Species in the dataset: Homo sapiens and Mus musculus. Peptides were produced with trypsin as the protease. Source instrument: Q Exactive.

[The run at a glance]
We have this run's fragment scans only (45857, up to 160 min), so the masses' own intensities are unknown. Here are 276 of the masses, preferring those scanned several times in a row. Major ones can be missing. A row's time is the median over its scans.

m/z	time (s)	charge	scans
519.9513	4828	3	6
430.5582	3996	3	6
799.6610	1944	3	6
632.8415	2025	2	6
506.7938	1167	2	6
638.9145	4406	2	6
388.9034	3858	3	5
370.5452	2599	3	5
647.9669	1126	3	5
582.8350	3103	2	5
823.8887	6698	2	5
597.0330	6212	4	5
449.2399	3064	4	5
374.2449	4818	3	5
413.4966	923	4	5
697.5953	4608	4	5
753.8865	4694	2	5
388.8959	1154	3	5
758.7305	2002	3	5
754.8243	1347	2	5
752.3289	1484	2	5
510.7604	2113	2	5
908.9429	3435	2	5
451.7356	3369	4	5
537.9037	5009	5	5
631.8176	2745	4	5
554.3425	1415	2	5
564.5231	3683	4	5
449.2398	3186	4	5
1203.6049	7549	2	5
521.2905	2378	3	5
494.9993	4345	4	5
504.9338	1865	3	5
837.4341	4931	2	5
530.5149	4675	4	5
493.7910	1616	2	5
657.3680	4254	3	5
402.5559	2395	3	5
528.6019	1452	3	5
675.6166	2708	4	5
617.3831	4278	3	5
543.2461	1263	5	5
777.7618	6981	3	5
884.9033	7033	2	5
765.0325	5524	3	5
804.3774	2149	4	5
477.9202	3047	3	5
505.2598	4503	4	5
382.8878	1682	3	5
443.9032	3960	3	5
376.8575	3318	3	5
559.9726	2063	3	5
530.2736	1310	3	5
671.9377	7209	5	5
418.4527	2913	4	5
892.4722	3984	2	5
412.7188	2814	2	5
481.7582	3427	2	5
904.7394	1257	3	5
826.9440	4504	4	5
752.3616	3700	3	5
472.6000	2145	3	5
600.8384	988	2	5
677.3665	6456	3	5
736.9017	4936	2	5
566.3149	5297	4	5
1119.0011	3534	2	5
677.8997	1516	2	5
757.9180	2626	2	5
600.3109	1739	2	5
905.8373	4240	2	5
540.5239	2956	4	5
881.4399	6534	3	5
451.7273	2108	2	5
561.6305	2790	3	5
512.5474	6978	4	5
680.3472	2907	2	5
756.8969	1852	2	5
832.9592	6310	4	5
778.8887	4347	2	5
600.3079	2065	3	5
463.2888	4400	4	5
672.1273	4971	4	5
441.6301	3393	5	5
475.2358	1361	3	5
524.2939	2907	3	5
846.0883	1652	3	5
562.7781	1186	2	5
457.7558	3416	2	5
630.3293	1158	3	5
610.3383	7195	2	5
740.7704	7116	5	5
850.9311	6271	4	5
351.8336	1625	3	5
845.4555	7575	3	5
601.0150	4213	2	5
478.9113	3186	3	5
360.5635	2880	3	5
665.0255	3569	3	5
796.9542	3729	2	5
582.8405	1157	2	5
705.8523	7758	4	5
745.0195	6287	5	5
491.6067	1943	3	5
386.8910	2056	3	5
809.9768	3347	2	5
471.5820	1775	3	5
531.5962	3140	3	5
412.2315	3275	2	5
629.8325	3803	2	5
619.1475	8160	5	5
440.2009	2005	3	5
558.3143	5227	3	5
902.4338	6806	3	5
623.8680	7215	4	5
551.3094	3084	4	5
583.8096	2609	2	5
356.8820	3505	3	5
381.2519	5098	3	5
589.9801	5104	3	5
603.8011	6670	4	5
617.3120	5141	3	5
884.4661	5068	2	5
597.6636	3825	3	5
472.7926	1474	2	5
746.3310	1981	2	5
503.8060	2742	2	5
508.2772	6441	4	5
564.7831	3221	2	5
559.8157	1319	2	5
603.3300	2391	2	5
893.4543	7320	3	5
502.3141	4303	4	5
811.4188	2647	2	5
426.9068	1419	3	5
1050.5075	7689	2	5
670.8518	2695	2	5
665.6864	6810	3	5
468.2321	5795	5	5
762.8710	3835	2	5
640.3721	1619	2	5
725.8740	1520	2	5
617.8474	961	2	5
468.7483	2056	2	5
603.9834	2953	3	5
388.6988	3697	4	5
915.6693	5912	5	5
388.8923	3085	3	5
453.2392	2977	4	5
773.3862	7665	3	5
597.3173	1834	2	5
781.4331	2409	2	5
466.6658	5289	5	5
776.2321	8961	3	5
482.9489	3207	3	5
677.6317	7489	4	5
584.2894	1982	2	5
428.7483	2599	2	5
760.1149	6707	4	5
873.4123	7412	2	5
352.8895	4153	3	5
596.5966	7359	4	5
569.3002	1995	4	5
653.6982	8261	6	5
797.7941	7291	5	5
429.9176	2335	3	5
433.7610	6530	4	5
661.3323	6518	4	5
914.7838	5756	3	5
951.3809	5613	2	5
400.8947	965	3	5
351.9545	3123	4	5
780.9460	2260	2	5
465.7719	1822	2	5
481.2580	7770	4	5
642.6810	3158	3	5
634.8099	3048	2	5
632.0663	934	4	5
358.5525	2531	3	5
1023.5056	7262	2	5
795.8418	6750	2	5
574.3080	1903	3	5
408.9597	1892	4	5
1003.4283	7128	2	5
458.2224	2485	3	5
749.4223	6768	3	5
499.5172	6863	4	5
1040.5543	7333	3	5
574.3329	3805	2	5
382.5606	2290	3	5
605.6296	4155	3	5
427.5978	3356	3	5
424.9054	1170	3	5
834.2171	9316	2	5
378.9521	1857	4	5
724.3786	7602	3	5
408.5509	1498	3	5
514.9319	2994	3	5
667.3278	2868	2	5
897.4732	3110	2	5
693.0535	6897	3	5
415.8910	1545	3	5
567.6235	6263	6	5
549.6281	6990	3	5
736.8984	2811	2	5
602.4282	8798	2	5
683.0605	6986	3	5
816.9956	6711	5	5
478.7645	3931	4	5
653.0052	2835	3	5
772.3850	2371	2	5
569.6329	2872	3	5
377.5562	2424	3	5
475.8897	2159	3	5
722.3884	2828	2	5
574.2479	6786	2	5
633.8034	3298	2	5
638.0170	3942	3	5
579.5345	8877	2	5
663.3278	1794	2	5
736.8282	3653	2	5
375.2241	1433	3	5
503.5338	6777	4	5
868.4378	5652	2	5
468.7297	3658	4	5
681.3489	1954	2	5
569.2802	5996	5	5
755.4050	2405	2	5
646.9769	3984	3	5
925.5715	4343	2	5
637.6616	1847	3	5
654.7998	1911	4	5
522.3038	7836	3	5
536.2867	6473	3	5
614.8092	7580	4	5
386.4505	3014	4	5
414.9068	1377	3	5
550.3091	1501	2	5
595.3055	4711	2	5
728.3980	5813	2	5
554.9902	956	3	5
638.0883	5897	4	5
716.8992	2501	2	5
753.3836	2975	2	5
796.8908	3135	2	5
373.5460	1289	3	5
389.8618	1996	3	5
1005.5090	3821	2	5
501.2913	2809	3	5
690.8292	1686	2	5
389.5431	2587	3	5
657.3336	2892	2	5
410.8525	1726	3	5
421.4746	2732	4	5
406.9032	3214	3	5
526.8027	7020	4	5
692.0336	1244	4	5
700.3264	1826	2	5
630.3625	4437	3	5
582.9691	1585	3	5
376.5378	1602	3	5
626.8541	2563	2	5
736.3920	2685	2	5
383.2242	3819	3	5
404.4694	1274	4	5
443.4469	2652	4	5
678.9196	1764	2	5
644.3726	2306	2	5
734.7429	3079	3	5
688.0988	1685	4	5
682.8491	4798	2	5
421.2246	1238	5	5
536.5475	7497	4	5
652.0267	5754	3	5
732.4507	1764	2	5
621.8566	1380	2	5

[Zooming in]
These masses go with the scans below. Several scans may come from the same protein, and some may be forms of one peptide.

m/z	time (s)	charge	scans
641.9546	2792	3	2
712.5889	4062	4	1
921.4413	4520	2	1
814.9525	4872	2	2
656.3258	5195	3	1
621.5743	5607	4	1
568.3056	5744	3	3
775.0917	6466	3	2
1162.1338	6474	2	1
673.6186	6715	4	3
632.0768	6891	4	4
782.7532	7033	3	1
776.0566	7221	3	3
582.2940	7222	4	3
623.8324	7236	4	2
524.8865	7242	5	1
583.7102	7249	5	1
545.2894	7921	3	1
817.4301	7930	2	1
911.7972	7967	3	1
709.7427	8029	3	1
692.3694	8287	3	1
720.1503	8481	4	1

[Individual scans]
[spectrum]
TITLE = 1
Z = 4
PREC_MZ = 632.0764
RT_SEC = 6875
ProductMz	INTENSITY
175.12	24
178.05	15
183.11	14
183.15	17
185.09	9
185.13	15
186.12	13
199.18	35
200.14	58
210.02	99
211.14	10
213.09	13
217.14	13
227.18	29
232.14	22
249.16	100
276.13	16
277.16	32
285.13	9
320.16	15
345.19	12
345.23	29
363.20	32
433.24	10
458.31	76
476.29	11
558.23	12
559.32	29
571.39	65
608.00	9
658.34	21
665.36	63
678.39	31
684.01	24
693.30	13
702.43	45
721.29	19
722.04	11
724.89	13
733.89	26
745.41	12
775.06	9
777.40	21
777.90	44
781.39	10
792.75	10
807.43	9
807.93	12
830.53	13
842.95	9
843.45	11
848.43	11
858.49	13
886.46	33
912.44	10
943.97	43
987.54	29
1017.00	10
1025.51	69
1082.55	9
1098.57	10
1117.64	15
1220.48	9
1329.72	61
Identified fragments: 175.12 y1 | 183.11 b2-NH3 | 185.09 internal PD-CO | 199.18 internal IL-CO | 200.14 b2 | 213.09 internal PD | 227.18 internal IL | 232.14 y2 | 249.16 internal YI-CO | 277.16 internal YI | 285.13 internal FH | 345.19 b3-H2O | 345.23 y3 | 363.20 b3 | 458.31 y4 | 476.29 b4 | 559.32 y10(2+) | 571.39 y5 | 665.36 y12(2+) | 684.01 y18(3+) | 702.43 y6 | 724.89 y13-H2O(2+) | 733.89 y13(2+) | 807.43 y14(2+) | 807.93 y14(2+) M+1 | 830.53 y7 | 842.95 y15(2+) | 843.45 y15(2+) M+1 | 886.46 y16(2+) | 912.44 b8 | 943.97 y17(2+) | 1025.51 y18(2+) | 1117.64 y10 | 1329.72 y12
Peptide: AKYIYDSAFHPDTGEKMILIGR
P(correct): 99%

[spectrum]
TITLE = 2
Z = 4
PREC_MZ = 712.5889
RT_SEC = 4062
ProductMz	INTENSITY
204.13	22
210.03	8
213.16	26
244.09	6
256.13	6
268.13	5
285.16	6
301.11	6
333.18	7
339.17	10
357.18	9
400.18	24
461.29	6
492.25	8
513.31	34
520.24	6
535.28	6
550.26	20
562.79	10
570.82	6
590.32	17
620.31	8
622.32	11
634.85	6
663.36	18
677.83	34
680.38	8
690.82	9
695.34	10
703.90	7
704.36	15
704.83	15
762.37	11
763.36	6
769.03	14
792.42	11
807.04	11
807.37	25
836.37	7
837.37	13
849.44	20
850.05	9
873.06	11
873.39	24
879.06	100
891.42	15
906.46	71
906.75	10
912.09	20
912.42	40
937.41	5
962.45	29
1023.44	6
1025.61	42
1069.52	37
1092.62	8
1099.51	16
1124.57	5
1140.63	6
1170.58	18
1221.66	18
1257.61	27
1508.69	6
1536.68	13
Identified fragments: 213.16 b2 | 461.29 y4 | 550.26 y10(2+) | 562.79 b10(2+) | 590.32 y5 | 622.32 b6-H2O | 762.37 y7 | 769.03 y20(3+) | 807.04 y21(3+) | 807.37 y21(3+) M+1 | 850.05 y22(3+) | 873.39 y8-H2O | 879.06 y23(3+) | 891.42 y8 | 912.09 y24(3+) | 912.42 y24(3+) M+1 | 962.45 y9 | 1099.51 y10 | 1124.57 b10
Peptide: IVSENPQREAC(cam)SYTIHAEGDERGTK
P(correct): 99%

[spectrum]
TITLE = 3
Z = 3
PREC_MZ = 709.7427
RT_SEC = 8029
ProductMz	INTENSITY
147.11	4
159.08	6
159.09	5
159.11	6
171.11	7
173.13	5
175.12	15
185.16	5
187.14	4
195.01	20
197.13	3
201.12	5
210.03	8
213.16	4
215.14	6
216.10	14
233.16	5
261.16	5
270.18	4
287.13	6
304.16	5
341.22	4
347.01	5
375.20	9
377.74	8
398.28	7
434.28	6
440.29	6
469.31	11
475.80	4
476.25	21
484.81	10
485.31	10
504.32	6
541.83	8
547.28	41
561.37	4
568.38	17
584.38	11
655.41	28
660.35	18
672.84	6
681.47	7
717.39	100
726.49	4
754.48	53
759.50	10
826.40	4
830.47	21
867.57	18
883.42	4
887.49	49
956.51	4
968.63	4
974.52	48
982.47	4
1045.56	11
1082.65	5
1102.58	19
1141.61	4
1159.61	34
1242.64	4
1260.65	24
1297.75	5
Identified fragments: 159.08 internal TG | 159.11 a2 | 171.11 internal GL | 175.12 y1 | 185.16 internal LV-CO | 187.14 internal IT-CO | 197.13 internal IT-H2O | 213.16 internal LV | 215.14 internal IT | 216.10 internal TGG | 270.18 internal GLV | 287.13 y2-NH3 | 304.16 y2 | 341.22 internal GLVA | 375.20 y3 | 377.74 b8(2+) | 398.28 internal VKGL | 434.28 b9(2+) | 475.80 b10-H2O(2+) | 476.25 y4 | 484.81 b10(2+) | 485.31 b5 | 504.32 b11-H2O(2+) | 541.83 b12(2+) | 547.28 y5 | 584.38 b6 | 655.41 b7 | 717.39 y7 | 726.49 a8 | 754.48 b8 | 830.47 y8 | 867.57 b9 | 887.49 y9 | 956.51 y10-H2O | 974.52 y10 | 1045.56 y11 | 1082.65 b12 | 1102.58 y12 | 1159.61 y13 | 1242.64 y14-H2O | 1260.65 y14 | 1297.75 b15
Peptide: SVKGLVAVITGGASGLGLATAER
P(correct): 99%

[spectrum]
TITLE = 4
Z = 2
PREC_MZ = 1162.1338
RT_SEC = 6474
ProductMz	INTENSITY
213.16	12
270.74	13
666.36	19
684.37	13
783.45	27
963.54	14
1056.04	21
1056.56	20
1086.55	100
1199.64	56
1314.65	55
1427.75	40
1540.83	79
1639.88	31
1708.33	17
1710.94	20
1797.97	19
Identified fragments: 213.16 b2 | 666.36 b8-H2O | 684.37 b8 | 783.45 b9 | 963.54 y20(2+) | 1056.04 y22(2+) | 1086.55 y11 | 1199.64 y12 | 1314.65 y13 | 1427.75 y14 | 1540.83 y15 | 1639.88 y16 | 1710.94 y17 | 1797.97 y18
Peptide: LVGQGASAVLLDLPNSGGEAQAKK
P(correct): 90%

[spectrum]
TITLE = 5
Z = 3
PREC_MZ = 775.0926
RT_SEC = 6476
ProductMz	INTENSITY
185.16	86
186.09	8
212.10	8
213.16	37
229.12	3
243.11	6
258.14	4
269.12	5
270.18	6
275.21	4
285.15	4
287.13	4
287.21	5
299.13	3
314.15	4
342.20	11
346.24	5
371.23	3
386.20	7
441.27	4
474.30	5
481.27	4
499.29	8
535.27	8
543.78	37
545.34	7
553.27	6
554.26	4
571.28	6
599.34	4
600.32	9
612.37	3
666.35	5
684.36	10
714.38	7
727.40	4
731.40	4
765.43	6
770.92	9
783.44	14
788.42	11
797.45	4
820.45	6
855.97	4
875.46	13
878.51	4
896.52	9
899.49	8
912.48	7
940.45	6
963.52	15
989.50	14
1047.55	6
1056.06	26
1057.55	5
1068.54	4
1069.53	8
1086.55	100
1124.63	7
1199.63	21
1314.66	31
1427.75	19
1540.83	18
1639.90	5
Same neutral mass as scan 4, in a different charge state and at about the same time. The peaks in common include scan 4's y11, y12, y13, y14, y15, y16, y20(2+) and y22(2+).
Identified fragments: 185.16 a2 | 186.09 internal GQ | 212.10 internal PN | 213.16 b2 | 229.12 internal LD | 243.11 internal GQG | 258.14 internal SAV | 270.18 b3 | 275.21 y2 | 285.15 internal VGQ | 287.13 internal GASA | 299.13 internal PNS | 314.15 internal GQGA | 342.20 internal LLD | 346.24 y3 | 371.23 internal SAVL | 386.20 y8-NH3(2+) | 441.27 internal VLLD | 474.30 y4 | 535.27 y11-NH3(2+) | 543.78 y11(2+) | 545.34 y5 | 600.32 y12(2+) | 666.35 b8-H2O | 684.36 b8 | 714.38 y14(2+) | 731.40 y7 | 765.43 b9-H2O | 770.92 y15(2+) | 783.44 b9 | 788.42 y8 | 820.45 y16(2+) | 855.97 y17(2+) | 875.46 y9 | 878.51 b10-H2O | 896.52 b10 | 899.49 y18(2+) | 963.52 y20(2+) | 989.50 y10 | 1047.55 y22-NH3(2+) | 1056.06 y22(2+) | 1068.54 y11-H2O | 1069.53 y11-NH3 | 1086.55 y11 | 1124.63 b12 | 1199.63 y12 | 1314.66 y13 | 1427.75 y14 | 1540.83 y15 | 1639.90 y16
Peptide: LVGQGASAVLLDLPNSGGEAQAKK
P(correct): 99%

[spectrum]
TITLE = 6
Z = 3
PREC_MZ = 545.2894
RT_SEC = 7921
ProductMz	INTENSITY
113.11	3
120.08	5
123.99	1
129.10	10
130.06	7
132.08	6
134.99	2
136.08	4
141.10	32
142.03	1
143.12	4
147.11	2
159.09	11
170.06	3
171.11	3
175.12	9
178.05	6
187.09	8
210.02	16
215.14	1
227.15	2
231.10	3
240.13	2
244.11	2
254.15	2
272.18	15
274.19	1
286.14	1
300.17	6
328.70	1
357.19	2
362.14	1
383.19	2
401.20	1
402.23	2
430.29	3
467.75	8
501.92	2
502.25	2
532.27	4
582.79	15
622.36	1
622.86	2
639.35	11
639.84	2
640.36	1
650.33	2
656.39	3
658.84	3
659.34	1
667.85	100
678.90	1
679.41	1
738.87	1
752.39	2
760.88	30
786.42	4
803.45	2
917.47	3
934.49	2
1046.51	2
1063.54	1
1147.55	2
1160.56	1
Identified fragments: 120.08 immonium F | 143.12 internal GL-CO | 159.09 immonium W | 171.11 internal GL | 175.12 y1 | 215.14 internal LT | 231.10 internal TE | 244.11 internal WG | 272.18 a2 | 274.19 y2 | 300.17 b2 | 328.70 y5(2+) | 357.19 b3 | 362.14 internal TEM | 401.20 internal GLTE | 402.23 y6(2+) | 430.29 y3 | 467.75 y7(2+) | 532.27 y8(2+) | 582.79 y9(2+) | 656.39 y5 | 658.84 y11-H2O(2+) | 659.34 y11-NH3(2+) | 667.85 y11(2+) | 760.88 y12(2+) | 786.42 y6-NH3 | 803.45 y6 | 917.47 y7-NH3 | 934.49 y7 | 1046.51 y8-NH3 | 1147.55 y9-NH3
Peptide: LWGLTEMFPERVR
P(correct): 99%

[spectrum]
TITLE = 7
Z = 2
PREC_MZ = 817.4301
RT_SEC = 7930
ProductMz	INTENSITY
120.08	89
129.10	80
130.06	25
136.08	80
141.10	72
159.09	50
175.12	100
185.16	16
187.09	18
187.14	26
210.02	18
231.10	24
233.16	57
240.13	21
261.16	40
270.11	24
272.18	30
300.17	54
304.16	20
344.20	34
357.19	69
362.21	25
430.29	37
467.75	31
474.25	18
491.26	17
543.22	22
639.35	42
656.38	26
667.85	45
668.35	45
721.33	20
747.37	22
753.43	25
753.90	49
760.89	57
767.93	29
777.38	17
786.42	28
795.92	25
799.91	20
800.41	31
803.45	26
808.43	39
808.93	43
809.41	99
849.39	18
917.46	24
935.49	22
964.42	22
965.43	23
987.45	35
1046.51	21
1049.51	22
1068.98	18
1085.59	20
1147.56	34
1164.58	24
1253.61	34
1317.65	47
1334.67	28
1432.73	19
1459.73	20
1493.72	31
The same neutral mass as scan 6, at another charge and at about the same time. Recurring here: that scan's b3, y1, y3, y5, y6, y7(2+), y11(2+) and y12(2+).
Identified fragments: 120.08 immonium F | 159.09 immonium W | 175.12 y1 | 231.10 internal TE | 272.18 a2 | 300.17 b2 | 357.19 b3 | 430.29 y3 | 467.75 y7(2+) | 639.35 y5-NH3 | 656.38 y5 | 667.85 y11(2+) | 668.35 y11(2+) M+1 | 760.89 y12(2+) | 786.42 y6-NH3 | 803.45 y6 | 808.43 prec-H2O(2+) | 808.93 prec-H2O(2+) M+1 | 917.46 y7-NH3 | 1046.51 y8-NH3 | 1147.56 y9-NH3 | 1164.58 y9 | 1317.65 y11-NH3 | 1334.67 y11 | 1459.73 b12
Peptide: LWGLTEMFPERVR
P(correct): 99%

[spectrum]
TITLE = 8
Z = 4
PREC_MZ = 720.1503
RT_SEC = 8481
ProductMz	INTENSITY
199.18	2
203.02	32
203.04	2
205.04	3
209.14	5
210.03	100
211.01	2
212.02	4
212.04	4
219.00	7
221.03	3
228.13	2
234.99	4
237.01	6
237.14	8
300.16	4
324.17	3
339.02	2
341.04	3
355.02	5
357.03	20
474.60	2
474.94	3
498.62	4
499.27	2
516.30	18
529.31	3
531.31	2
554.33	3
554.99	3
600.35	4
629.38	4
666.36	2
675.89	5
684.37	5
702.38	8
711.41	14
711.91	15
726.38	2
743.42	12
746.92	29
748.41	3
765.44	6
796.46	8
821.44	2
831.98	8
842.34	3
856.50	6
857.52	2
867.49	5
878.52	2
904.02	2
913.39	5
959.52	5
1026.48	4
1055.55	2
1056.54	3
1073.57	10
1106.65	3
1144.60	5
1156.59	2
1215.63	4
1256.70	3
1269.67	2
Identified fragments: 209.14 a2 | 237.14 b2 | 324.17 b3 | 474.60 b13(3+) | 474.94 b13(3+) M+1 | 499.27 y4-NH3 | 516.30 y4 | 531.31 b15(3+) | 554.99 b16(3+) | 629.38 y5 | 675.89 b12(2+) | 711.41 b13(2+) | 711.91 b13(2+) M+1 | 726.38 y6-NH3 | 743.42 y6 | 746.92 b14(2+) | 796.46 b15(2+) | 831.98 b16(2+) | 856.50 y7 | 867.49 b17(2+) | 959.52 y8 | 1056.54 y9-NH3 | 1073.57 y9 | 1106.65 b10 | 1144.60 y10 | 1215.63 y11
Peptide: HVSPLIGRFVPFAAVAAANCINIPLMR
P(correct): 99%

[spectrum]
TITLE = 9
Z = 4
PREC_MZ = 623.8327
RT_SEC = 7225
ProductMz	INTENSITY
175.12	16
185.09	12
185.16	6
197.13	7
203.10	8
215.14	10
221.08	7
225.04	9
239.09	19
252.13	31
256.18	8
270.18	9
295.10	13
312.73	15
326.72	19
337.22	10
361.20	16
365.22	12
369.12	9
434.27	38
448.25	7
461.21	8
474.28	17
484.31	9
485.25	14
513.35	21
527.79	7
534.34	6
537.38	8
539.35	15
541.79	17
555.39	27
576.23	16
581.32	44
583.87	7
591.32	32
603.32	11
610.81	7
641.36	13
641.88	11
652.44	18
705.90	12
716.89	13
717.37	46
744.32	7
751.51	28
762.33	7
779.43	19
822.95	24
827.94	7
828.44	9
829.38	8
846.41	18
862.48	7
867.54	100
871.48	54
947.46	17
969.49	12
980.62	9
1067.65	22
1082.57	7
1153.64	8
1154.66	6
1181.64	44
Identified fragments: 175.12 y1 | 185.16 a2 | 252.13 internal PPG | 270.18 internal GIV | 361.20 y2 | 365.22 internal PPGL | 474.28 y3 | 485.25 b8(2+) | 541.79 b9(2+) | 591.32 b10(2+) | 603.32 y4 | 716.89 b13(2+) | 717.37 y5 | 829.38 y6-NH3 | 846.41 y6 | 947.46 y7 | 969.49 b8 | 1082.57 b9 | 1153.64 a10 | 1181.64 b10
Peptide: IVHDYRQGIVPPGLTENELWR
P(correct): 99%

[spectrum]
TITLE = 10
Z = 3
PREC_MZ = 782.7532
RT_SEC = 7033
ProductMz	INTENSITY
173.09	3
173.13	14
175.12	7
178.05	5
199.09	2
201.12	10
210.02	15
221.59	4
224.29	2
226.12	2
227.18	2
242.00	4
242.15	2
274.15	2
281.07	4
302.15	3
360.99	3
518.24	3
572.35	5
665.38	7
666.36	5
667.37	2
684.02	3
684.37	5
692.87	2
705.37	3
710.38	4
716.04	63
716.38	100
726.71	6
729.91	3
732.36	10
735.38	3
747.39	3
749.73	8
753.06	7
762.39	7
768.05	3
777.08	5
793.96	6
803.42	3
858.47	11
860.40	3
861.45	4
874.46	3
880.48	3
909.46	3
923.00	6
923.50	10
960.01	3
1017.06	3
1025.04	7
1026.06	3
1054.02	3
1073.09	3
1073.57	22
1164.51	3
Identified fragments: 173.13 a2 | 175.12 y1 | 201.12 b2 | 302.15 internal PGF | 572.35 y10(2+) | 665.38 y12(2+) | 716.04 y19(3+) | 716.38 y19(3+) M+1 | 729.91 y13(2+) | 749.73 y20(3+) | 777.08 prec-NH3(3+) | 793.96 y14(2+) | 858.47 y15(2+) | 923.00 y16(2+) | 923.50 y16(2+) M+1 | 1025.04 y18(2+) | 1073.57 y19(2+)
Peptide: VTPGFEEKEGELLVRGPSVFR
P(correct): 90%

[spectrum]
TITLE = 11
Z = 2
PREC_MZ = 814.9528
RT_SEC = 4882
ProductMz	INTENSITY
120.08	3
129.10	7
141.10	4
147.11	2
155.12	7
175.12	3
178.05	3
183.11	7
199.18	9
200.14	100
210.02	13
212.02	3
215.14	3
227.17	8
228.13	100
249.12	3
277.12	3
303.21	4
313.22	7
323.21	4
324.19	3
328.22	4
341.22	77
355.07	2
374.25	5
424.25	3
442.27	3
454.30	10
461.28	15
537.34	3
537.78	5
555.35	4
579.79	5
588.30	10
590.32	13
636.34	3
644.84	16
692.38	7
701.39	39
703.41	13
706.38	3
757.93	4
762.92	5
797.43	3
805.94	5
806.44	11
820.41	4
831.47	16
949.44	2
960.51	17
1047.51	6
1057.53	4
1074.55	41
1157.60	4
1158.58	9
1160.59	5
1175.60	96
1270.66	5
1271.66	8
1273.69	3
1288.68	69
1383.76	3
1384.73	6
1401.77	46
Identified fragments: 129.10 y1-H2O | 147.11 y1 | 199.18 internal IL-CO | 200.14 a2 | 215.14 internal LT | 227.17 internal IL | 228.13 b2 | 303.21 y2 | 313.22 a3 | 323.21 b3-H2O | 324.19 b3-NH3 | 328.22 internal LLT | 341.22 b3 | 374.25 y3 | 442.27 internal LLTN | 454.30 b4 | 461.28 y4 | 537.34 b5-H2O | 537.78 y9(2+) | 555.35 b5 | 579.79 y10-NH3(2+) | 588.30 y10(2+) | 590.32 y5 | 636.34 y11-NH3(2+) | 644.84 y11(2+) | 692.38 y12-H2O(2+) | 701.39 y12(2+) | 703.41 y6 | 757.93 y13(2+) | 805.94 prec-H2O(2+) | 806.44 prec-NH3(2+) | 831.47 y7 | 960.51 y8 | 1057.53 y9-NH3 | 1074.55 y9 | 1157.60 y10-H2O | 1158.58 y10-NH3 | 1175.60 y10 | 1270.66 y11-H2O | 1271.66 y11-NH3 | 1288.68 y11 | 1383.76 y12-H2O | 1384.73 y12-NH3 | 1401.77 y12
Peptide: NILLTNEQLESARK
P(correct): 99%

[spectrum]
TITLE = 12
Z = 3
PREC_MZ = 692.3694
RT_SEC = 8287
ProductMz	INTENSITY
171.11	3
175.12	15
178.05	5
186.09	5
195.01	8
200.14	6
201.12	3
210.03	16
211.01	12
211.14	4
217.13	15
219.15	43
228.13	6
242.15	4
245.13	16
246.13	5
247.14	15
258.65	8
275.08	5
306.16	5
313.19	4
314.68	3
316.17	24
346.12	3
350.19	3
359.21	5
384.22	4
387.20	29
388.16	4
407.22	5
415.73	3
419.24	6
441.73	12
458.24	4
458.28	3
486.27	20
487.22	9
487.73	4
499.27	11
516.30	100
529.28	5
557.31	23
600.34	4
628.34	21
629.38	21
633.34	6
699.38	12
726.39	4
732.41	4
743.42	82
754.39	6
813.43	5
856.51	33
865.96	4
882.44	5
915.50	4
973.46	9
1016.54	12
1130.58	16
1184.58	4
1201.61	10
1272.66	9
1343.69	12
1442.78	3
Against scan 8, this peptide measures about 802.49 Da lighter. The peaks in common include that scan's y4, y5, y6 and y7.
Identified fragments: 171.11 internal AV | 175.12 y1 | 186.09 internal AN | 200.14 internal IN-CO | 211.14 internal IP | 217.13 internal PF-CO | 219.15 a2 | 228.13 internal IN | 242.15 internal AAV | 245.13 internal PF | 247.14 b2 | 258.65 y4(2+) | 275.08 internal NC(cam) | 306.16 y2 | 313.19 internal AAVA | 316.17 internal PFA | 346.12 internal ANC(cam) | 387.20 internal PFAA | 388.16 internal NC(cam)I | 419.24 y3 | 486.27 internal PFAAV | 499.27 y4-NH3 | 516.30 y4 | 557.31 internal PFAAVA | 629.38 y5 | 633.34 b6 | 726.39 y6-NH3 | 732.41 b7 | 743.42 y6 | 856.51 y7 | 1016.54 y8 | 1130.58 y9 | 1184.58 y10-NH3 | 1201.61 y10 | 1272.66 y11 | 1343.69 y12
Peptide: FVPFAAVAAANC(cam)INIPLMR
P(correct): 99%

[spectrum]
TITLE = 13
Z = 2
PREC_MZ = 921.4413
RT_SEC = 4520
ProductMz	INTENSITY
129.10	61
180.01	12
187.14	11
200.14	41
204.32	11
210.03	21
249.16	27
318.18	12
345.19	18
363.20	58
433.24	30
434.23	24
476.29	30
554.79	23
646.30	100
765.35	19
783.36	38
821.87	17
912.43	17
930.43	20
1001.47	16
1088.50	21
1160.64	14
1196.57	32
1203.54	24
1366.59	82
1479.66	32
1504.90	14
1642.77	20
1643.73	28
Compared with scan 1, this peptide measures about 683.41 Da lighter. Shared peaks include that scan's b2, b3, b4 and b8. Moved by the same mass: scan 1's y10 to 434.23 (y4 here), y12 to 646.30 (y6 here).
Identified fragments: 129.10 y1-H2O | 200.14 b2 | 345.19 b3-H2O | 363.20 b3 | 434.23 y4 | 476.29 b4 | 646.30 y6 | 765.35 y7-H2O | 783.36 y7 | 821.87 y14(2+) | 912.43 b8 | 930.43 y8 | 1001.47 y9 | 1088.50 y10 | 1196.57 b10 | 1203.54 y11 | 1366.59 y12 | 1479.66 y13 | 1642.77 y14
Peptide: AKYIYDSAFHPDTGEK
P(correct): 99%

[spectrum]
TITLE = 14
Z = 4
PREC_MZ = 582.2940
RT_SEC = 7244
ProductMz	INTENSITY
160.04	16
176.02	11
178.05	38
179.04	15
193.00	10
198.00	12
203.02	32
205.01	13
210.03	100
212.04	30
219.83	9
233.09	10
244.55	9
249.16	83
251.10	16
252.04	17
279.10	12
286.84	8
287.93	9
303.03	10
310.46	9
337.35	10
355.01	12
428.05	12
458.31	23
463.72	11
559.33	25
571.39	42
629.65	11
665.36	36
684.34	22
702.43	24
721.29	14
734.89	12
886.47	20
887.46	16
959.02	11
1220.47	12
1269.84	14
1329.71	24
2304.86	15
Relative to scan 1, the neutral mass is about 199.13 Da lighter. Shared peaks include that scan's y4, y5, y6, y10(2+), y12 and y12(2+).
Identified fragments: 249.16 a2 | 458.31 y4 | 559.33 y10(2+) | 571.39 y5 | 629.65 y17(3+) | 665.36 y12(2+) | 702.43 y6 | 1329.71 y12
Peptide: YIYDSAFHPDTGEKMILIGR
P(correct): 90%

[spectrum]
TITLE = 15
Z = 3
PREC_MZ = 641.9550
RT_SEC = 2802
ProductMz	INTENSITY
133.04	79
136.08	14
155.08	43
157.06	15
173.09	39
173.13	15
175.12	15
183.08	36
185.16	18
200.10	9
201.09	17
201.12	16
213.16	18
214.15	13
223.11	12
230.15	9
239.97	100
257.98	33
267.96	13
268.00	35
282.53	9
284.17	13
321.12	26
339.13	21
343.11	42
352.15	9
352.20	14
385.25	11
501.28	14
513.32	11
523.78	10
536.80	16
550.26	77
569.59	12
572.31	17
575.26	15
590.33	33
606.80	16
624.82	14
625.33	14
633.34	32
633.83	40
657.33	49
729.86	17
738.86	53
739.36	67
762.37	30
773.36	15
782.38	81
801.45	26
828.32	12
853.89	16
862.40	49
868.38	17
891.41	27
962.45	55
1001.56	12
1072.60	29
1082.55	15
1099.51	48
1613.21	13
Relative to scan 2, the neutral mass is about 923.48 Da lighter. The peaks in common include that scan's y5, y7, y8, y9, y10 and y10(2+). Moved by the same mass: scan 2's b10 to 201.09 (b2 here).
Identified fragments: 133.04 immonium C(cam) | 136.08 immonium Y | 173.09 a2 | 183.08 b2-H2O | 201.09 b2 | 230.15 y2-H2O | 343.11 b3-H2O | 352.15 internal SYT | 352.20 internal TIH | 550.26 y10(2+) | 572.31 y5-H2O | 575.26 y15(3+) | 590.33 y5 | 606.80 y11(2+) | 657.33 y12(2+) | 729.86 y13-H2O(2+) | 738.86 y13(2+) | 739.36 y13(2+) M+1 | 762.37 y7 | 773.36 y14-H2O(2+) | 782.38 y14(2+) | 853.89 y15-NH3(2+) | 862.40 y15(2+) | 891.41 y8 | 962.45 y9 | 1099.51 y10
Peptide: EAC(cam)SYTIHAEGDERGTK
P(correct): 99%

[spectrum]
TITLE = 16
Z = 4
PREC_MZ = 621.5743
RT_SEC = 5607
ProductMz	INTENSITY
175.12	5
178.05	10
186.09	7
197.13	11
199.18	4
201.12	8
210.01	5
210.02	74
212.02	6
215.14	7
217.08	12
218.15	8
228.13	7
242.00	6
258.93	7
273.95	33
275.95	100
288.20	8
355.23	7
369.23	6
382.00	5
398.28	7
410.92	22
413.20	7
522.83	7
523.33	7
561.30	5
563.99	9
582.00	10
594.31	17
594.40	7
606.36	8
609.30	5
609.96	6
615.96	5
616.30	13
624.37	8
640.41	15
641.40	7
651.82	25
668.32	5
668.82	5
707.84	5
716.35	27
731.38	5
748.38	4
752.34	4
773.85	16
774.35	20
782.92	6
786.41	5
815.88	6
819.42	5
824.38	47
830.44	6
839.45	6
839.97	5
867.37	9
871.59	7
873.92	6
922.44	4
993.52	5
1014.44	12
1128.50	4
Identified fragments: 201.12 y2-NH3 | 215.14 a2 | 218.15 y2 | 369.23 b7(2+) | 398.28 internal LKVG | 413.20 internal PVTD | 561.30 y6 | 594.31 y12(2+) | 640.41 b6 | 651.82 y13(2+) | 716.35 y14(2+) | 773.85 y15(2+) | 774.35 y15(2+) M+1 | 824.38 y16(2+) | 873.92 y17(2+) | 922.44 y18(2+)
Peptide: ELKVGIPVTDEN(deam)GNRLGESANAAK
P(correct): 90%

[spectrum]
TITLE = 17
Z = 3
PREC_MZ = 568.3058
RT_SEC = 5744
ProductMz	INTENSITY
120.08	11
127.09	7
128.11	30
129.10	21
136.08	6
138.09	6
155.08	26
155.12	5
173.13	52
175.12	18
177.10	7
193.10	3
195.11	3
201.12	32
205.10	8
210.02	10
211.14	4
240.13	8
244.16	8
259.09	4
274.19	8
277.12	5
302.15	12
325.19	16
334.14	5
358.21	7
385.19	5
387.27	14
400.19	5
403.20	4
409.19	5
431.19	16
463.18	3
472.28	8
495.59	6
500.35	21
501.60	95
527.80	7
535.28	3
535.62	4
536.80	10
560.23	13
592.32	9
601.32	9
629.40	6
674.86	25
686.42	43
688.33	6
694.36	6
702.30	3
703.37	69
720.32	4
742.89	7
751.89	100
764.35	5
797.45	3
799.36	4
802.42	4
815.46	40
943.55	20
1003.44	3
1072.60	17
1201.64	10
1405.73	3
Relative to scan 10, the neutral mass is about 643.34 Da lighter. Recurring here: that scan's b2 and y1. Moved by the same mass, divided by the ion's charge: that scan's y14(2+) to 472.28 (y8(2+) here), y15(2+) to 536.80 (y9(2+) here), y16(2+) to 601.32 (y10(2+) here), y18(2+) to 703.37 (y12(2+) here), y19(2+) to 751.89 (y13(2+) here).
Identified fragments: 120.08 immonium F | 127.09 internal PG-CO | 155.08 internal PG | 173.13 a2 | 175.12 y1 | 177.10 internal GF-CO | 201.12 b2 | 205.10 internal GF | 259.09 internal EE | 274.19 y2 | 277.12 internal FE | 302.15 internal PGF | 334.14 internal GFE | 387.27 y3 | 403.20 internal TPGF | 431.19 internal PGFE | 463.18 internal GFEE | 472.28 y8(2+) | 500.35 y4 | 501.60 y13(3+) | 527.80 y9-H2O(2+) | 535.28 y14(3+) | 535.62 y14(3+) M+1 | 536.80 y9(2+) | 560.23 internal PGFEE | 592.32 y10-H2O(2+) | 601.32 y10(2+) | 629.40 y5 | 674.86 y11(2+) | 686.42 y6 | 688.33 internal PGFEEK | 694.36 y12-H2O(2+) | 703.37 y12(2+) | 742.89 y13-H2O(2+) | 751.89 y13(2+) | 797.45 y7-H2O | 802.42 y14(2+) | 815.46 y7 | 943.55 y8 | 1072.60 y9 | 1201.64 y10 | 1405.73 y12
Peptide: VTPGFEEKEGELLVR
P(correct): 99%

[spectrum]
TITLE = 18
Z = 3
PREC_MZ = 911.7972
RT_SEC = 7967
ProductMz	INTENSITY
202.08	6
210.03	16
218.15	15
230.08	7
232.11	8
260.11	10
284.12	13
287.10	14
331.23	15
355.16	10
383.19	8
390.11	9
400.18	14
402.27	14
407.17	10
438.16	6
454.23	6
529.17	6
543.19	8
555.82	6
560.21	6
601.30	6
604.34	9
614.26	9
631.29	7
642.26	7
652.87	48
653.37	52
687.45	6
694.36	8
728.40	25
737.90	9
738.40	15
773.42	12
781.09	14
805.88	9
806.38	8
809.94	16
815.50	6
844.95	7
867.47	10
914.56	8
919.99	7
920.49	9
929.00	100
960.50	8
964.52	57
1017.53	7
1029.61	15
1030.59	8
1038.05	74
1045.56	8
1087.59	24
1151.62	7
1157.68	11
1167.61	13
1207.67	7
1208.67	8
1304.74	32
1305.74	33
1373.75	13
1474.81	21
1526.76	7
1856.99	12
Identified fragments: 202.08 internal N(deam)N-CO | 218.15 y2 | 230.08 internal N(deam)N | 232.11 internal C(cam)V-CO | 260.11 internal C(cam)V | 284.12 internal PAD | 287.10 internal GN(deam)N | 331.23 y3 | 355.16 internal APAD | 383.19 internal PADV | 390.11 internal N(deam)NC(cam) | 400.18 b4 | 402.27 y4 | 407.17 internal C(cam)VF | 543.19 b5-NH3 | 560.21 b5 | 642.26 b6-NH3 | 687.45 y7 | 737.90 y14(2+) | 738.40 y14(2+) M+1 | 815.50 y8 | 844.95 y16(2+) | 914.56 y9 | 919.99 y18-H2O(2+) | 920.49 y18-NH3(2+) | 929.00 y18(2+) | 964.52 y19(2+) | 1029.61 y10 | 1038.05 y20(2+) | 1087.59 y21(2+) | 1157.68 y11 | 1167.61 y22(2+) | 1373.75 y13 | 1474.81 y14 | 1856.99 y18
Peptide: LGN(deam)NC(cam)VFAPADVTSEKDVQTALALAK
P(correct): 60%
Alternatives: LGNN(deam)C(cam)VFAPADVTSEKDVQTALALAK, probability 35%
Same sequence; the site is what is uncertain.

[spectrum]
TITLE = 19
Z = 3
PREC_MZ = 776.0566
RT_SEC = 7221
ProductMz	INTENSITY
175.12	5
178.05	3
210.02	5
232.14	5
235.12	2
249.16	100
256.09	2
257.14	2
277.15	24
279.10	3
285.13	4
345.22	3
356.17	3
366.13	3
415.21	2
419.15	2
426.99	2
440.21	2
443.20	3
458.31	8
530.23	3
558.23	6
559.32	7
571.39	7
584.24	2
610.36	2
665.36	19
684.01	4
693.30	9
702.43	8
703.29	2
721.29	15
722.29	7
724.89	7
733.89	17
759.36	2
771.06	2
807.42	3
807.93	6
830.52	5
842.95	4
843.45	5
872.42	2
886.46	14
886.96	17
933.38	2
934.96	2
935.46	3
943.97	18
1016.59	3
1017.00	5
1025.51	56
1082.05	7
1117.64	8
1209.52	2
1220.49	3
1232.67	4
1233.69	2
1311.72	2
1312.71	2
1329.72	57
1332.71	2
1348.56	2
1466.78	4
Same neutral mass as scan 14, in a different charge state and at about the same time. The peaks in common include scan 14's y4, y5, y6, y10(2+), y12 and y12(2+).
Identified fragments: 175.12 y1 | 232.14 y2 | 235.12 internal HP | 249.16 a2 | 257.14 internal FH-CO | 277.15 b2 | 279.10 internal YD | 285.13 internal FH | 345.22 y3 | 356.17 internal AFH | 366.13 internal YDS | 440.21 b3 | 443.20 internal SAFH | 458.31 y4 | 559.32 y10(2+) | 571.39 y5 | 665.36 y12(2+) | 684.01 y18(3+) | 702.43 y6 | 724.89 y13-H2O(2+) | 733.89 y13(2+) | 807.42 y14(2+) | 807.93 y14(2+) M+1 | 830.52 y7 | 842.95 y15(2+) | 843.45 y15(2+) M+1 | 886.46 y16(2+) | 886.96 y16(2+) M+1 | 934.96 y17-H2O(2+) | 935.46 y17-NH3(2+) | 943.97 y17(2+) | 1016.59 y9 | 1017.00 y18-NH3(2+) | 1025.51 y18(2+) | 1082.05 y19(2+) | 1117.64 y10 | 1209.52 b10 | 1232.67 y11 | 1311.72 y12-H2O | 1312.71 y12-NH3 | 1329.72 y12 | 1466.78 y13
Peptide: YIYDSAFHPDTGEKMILIGR
P(correct): 99%

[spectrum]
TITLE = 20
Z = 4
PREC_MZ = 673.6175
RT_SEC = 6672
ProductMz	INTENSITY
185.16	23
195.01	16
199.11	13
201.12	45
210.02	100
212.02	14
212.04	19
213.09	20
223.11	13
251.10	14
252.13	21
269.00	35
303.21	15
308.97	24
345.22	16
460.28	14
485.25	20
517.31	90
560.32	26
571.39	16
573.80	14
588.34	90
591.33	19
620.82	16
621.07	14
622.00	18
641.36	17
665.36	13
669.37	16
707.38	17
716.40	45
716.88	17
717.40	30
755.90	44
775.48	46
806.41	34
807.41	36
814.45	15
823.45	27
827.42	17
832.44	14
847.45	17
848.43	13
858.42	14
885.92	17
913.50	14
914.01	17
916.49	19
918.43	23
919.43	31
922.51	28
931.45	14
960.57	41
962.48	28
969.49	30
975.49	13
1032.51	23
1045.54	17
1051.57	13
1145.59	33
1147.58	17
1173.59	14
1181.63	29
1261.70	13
Against scan 9, this peptide measures about 199.14 Da heavier. Shared peaks include that scan's b8, b8(2+), b10, b10(2+) and b13(2+). Moved by the same mass: that scan's y2 to 560.32 (y4 here), y6 to 1045.54 (y8 here).
Identified fragments: 185.16 a2 | 201.12 y2-NH3 | 252.13 internal PPG | 485.25 b8(2+) | 560.32 y4 | 573.80 y9(2+) | 591.33 b10(2+) | 669.37 prec-NH3(4+) | 707.38 y12(2+) | 716.88 b13(2+) | 755.90 y13(2+) | 916.49 y7 | 969.49 b8 | 1045.54 y8 | 1181.63 b10
Peptide: IVHDYRQGIVPPGLTENELWRAK
P(correct): 90%

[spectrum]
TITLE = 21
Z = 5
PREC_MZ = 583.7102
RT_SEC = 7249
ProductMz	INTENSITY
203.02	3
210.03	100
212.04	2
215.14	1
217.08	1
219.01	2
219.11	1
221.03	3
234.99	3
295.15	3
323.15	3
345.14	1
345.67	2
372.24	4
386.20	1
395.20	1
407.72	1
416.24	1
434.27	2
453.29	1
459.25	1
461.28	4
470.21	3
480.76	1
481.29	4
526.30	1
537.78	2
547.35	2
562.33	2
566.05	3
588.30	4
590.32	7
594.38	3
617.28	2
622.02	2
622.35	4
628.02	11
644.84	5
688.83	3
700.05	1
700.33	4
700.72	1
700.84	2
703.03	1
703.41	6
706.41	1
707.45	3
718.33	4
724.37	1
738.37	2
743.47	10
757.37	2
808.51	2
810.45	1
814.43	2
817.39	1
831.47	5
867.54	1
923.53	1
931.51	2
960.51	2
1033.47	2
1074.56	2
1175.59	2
Relative to scan 11, the neutral mass is about 1285.62 Da heavier. Shared peaks include that scan's y6, y7, y8, y9, y9(2+), y10, y10(2+) and y11(2+).
Identified fragments: 295.15 a3 | 323.15 b3 | 345.14 internal TNE | 407.72 y7-NH3(2+) | 416.24 y7(2+) | 461.28 y4 | 470.21 b4 | 480.76 y8(2+) | 481.29 internal PRNI | 537.78 y9(2+) | 588.30 y10(2+) | 590.32 y5 | 594.38 internal PRNIL | 617.28 b5 | 628.02 y16(3+) | 644.84 y11(2+) | 700.05 y18(3+) | 700.33 b6-H2O | 700.84 b12(2+) | 703.41 y6 | 707.45 internal PRNILL | 718.33 b6 | 757.37 b13(2+) | 817.39 b7 | 831.47 y7 | 960.51 y8 | 1033.47 b9 | 1074.56 y9 | 1175.59 y10
Peptide: ANHFFTVTDPRNILLTNEQLESARK
P(correct): 99%

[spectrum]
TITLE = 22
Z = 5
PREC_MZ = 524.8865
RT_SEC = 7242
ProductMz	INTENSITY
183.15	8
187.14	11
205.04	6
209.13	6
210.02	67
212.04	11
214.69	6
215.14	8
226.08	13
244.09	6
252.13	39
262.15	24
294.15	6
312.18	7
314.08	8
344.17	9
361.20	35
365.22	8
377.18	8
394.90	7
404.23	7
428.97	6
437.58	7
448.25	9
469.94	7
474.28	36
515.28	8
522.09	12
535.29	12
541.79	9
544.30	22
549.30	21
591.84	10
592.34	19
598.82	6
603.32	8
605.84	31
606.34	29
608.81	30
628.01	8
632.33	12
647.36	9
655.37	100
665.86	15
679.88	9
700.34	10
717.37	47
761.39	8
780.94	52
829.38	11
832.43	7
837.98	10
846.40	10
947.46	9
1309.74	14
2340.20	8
Relative to scan 9, this peptide measures about 128.09 Da heavier. Recurring here: scan 9's y2, y3, y4, y5, y6 and y7. Moved by the same mass, divided by the ion's charge: scan 9's b8(2+) to 549.30 (b9(2+) here), b9(2+) to 605.84 (b10(2+) here), b10 to 1309.74 (b11 here), b10(2+) to 655.37 (b11(2+) here), b13(2+) to 780.94 (b14(2+) here).
Identified fragments: 187.14 internal LT-CO | 215.14 internal LT | 226.08 internal EN-H2O | 244.09 internal EN | 252.13 internal PPG | 344.17 y2-NH3 | 361.20 y2 | 365.22 internal PPGL | 404.23 b10(3+) | 474.28 y3 | 549.30 b9(2+) | 592.34 b16(3+) | 598.82 y10-H2O(2+) | 603.32 y4 | 605.84 b10(2+) | 655.37 b11(2+) | 700.34 y5-NH3 | 717.37 y5 | 780.94 b14(2+) | 829.38 y6-NH3 | 846.40 y6 | 947.46 y7 | 1309.74 b11
Peptide: KIVHDYRQGIVPPGLTENELWR
P(correct): 90%

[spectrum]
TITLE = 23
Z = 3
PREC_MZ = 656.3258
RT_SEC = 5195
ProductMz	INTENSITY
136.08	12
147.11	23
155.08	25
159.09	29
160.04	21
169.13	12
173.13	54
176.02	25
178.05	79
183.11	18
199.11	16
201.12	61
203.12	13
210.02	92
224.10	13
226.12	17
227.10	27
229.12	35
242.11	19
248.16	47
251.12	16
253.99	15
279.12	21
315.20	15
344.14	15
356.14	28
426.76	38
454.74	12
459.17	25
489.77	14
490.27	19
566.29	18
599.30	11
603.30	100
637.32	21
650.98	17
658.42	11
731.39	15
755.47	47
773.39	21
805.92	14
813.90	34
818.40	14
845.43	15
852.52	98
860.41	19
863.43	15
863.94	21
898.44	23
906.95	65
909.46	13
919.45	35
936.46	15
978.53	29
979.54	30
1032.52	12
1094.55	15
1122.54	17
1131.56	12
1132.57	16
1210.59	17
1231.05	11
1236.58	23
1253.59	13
Identified fragments: 136.08 immonium Y | 147.11 y1 | 155.08 b2 | 159.09 immonium W | 224.10 b3-H2O | 242.11 b3 | 248.16 y2 | 356.14 internal PEE | 603.30 y5 | 637.32 y15(3+) | 731.39 y6 | 773.39 b7 | 813.90 y12(2+) | 845.43 y7 | 860.41 b14(2+) | 863.43 y13(2+) | 898.44 y14-NH3(2+) | 906.95 y14(2+) | 936.46 b8 | 1094.55 a9 | 1122.54 b9 | 1236.58 b10
Peptide: GPSVFREYWNKPEETK
P(correct): 99%

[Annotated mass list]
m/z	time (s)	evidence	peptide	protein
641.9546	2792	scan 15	EAC(cam)SYTIHAEGDERGTK	ACSF3
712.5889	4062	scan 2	IVSENPQREAC(cam)SYTIHAEGDERGTK	ACSF3
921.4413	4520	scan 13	AKYIYDSAFHPDTGEK	SFXN1
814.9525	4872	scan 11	NILLTNEQLESARK	SFXN1
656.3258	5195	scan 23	GPSVFREYWNKPEETK	ACSF3
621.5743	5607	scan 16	ELKVGIPVTDEN(deam)GNRLGESANAAK	SFXN1
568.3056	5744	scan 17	VTPGFEEKEGELLVR	ACSF3
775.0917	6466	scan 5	LVGQGASAVLLDLPNSGGEAQAKK	HSD17B10
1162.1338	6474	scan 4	LVGQGASAVLLDLPNSGGEAQAKK	HSD17B10
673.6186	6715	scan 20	IVHDYRQGIVPPGLTENELWRAK	SFXN1
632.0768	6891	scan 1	AKYIYDSAFHPDTGEKMILIGR	SFXN1
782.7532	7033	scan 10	VTPGFEEKEGELLVRGPSVFR	ACSF3
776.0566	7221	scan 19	YIYDSAFHPDTGEKMILIGR	SFXN1
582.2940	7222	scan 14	YIYDSAFHPDTGEKMILIGR	SFXN1
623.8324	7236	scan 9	IVHDYRQGIVPPGLTENELWR	SFXN1
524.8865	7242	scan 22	KIVHDYRQGIVPPGLTENELWR	SFXN1
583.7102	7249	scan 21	ANHFFTVTDPRNILLTNEQLESARK	SFXN1
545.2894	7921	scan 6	LWGLTEMFPERVR	TOMM22
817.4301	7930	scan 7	LWGLTEMFPERVR	TOMM22
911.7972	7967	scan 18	LGN(deam)NC(cam)VFAPADVTSEKDVQTALALAK (site uncertain)	HSD17B10
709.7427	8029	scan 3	SVKGLVAVITGGASGLGLATAER	HSD17B10
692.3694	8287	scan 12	FVPFAAVAAANC(cam)INIPLMR	SFXN1 (or a close relative)
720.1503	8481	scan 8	HVSPLIGRFVPFAAVAAANCINIPLMR	SFXN1

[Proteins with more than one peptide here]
- Scans 1, 8, 9, 11, 12, 13, 14, 16, 19, 20, 21 and 22: 11 peptides of Sideroflexin-1 (SFXN1, Q9H9B4). These scans cover residues 25-92, 171-197 and 200-223 of its 322 residues. 1 of the peptides could also come from a close relative.
- Scans 2, 10, 15, 17 and 23: 5 peptides of Malonate--CoA ligase ACSF3, mitochondrial (ACSF3, Q4G176). These scans cover residues 389-444 of its 576 residues.
- Scans 3, 4, 5 and 18: 3 peptides of 3-hydroxyacyl-CoA dehydrogenase type-2 (HSD17B10, Q99714). These scans cover residues 7-79 of its 261 residues.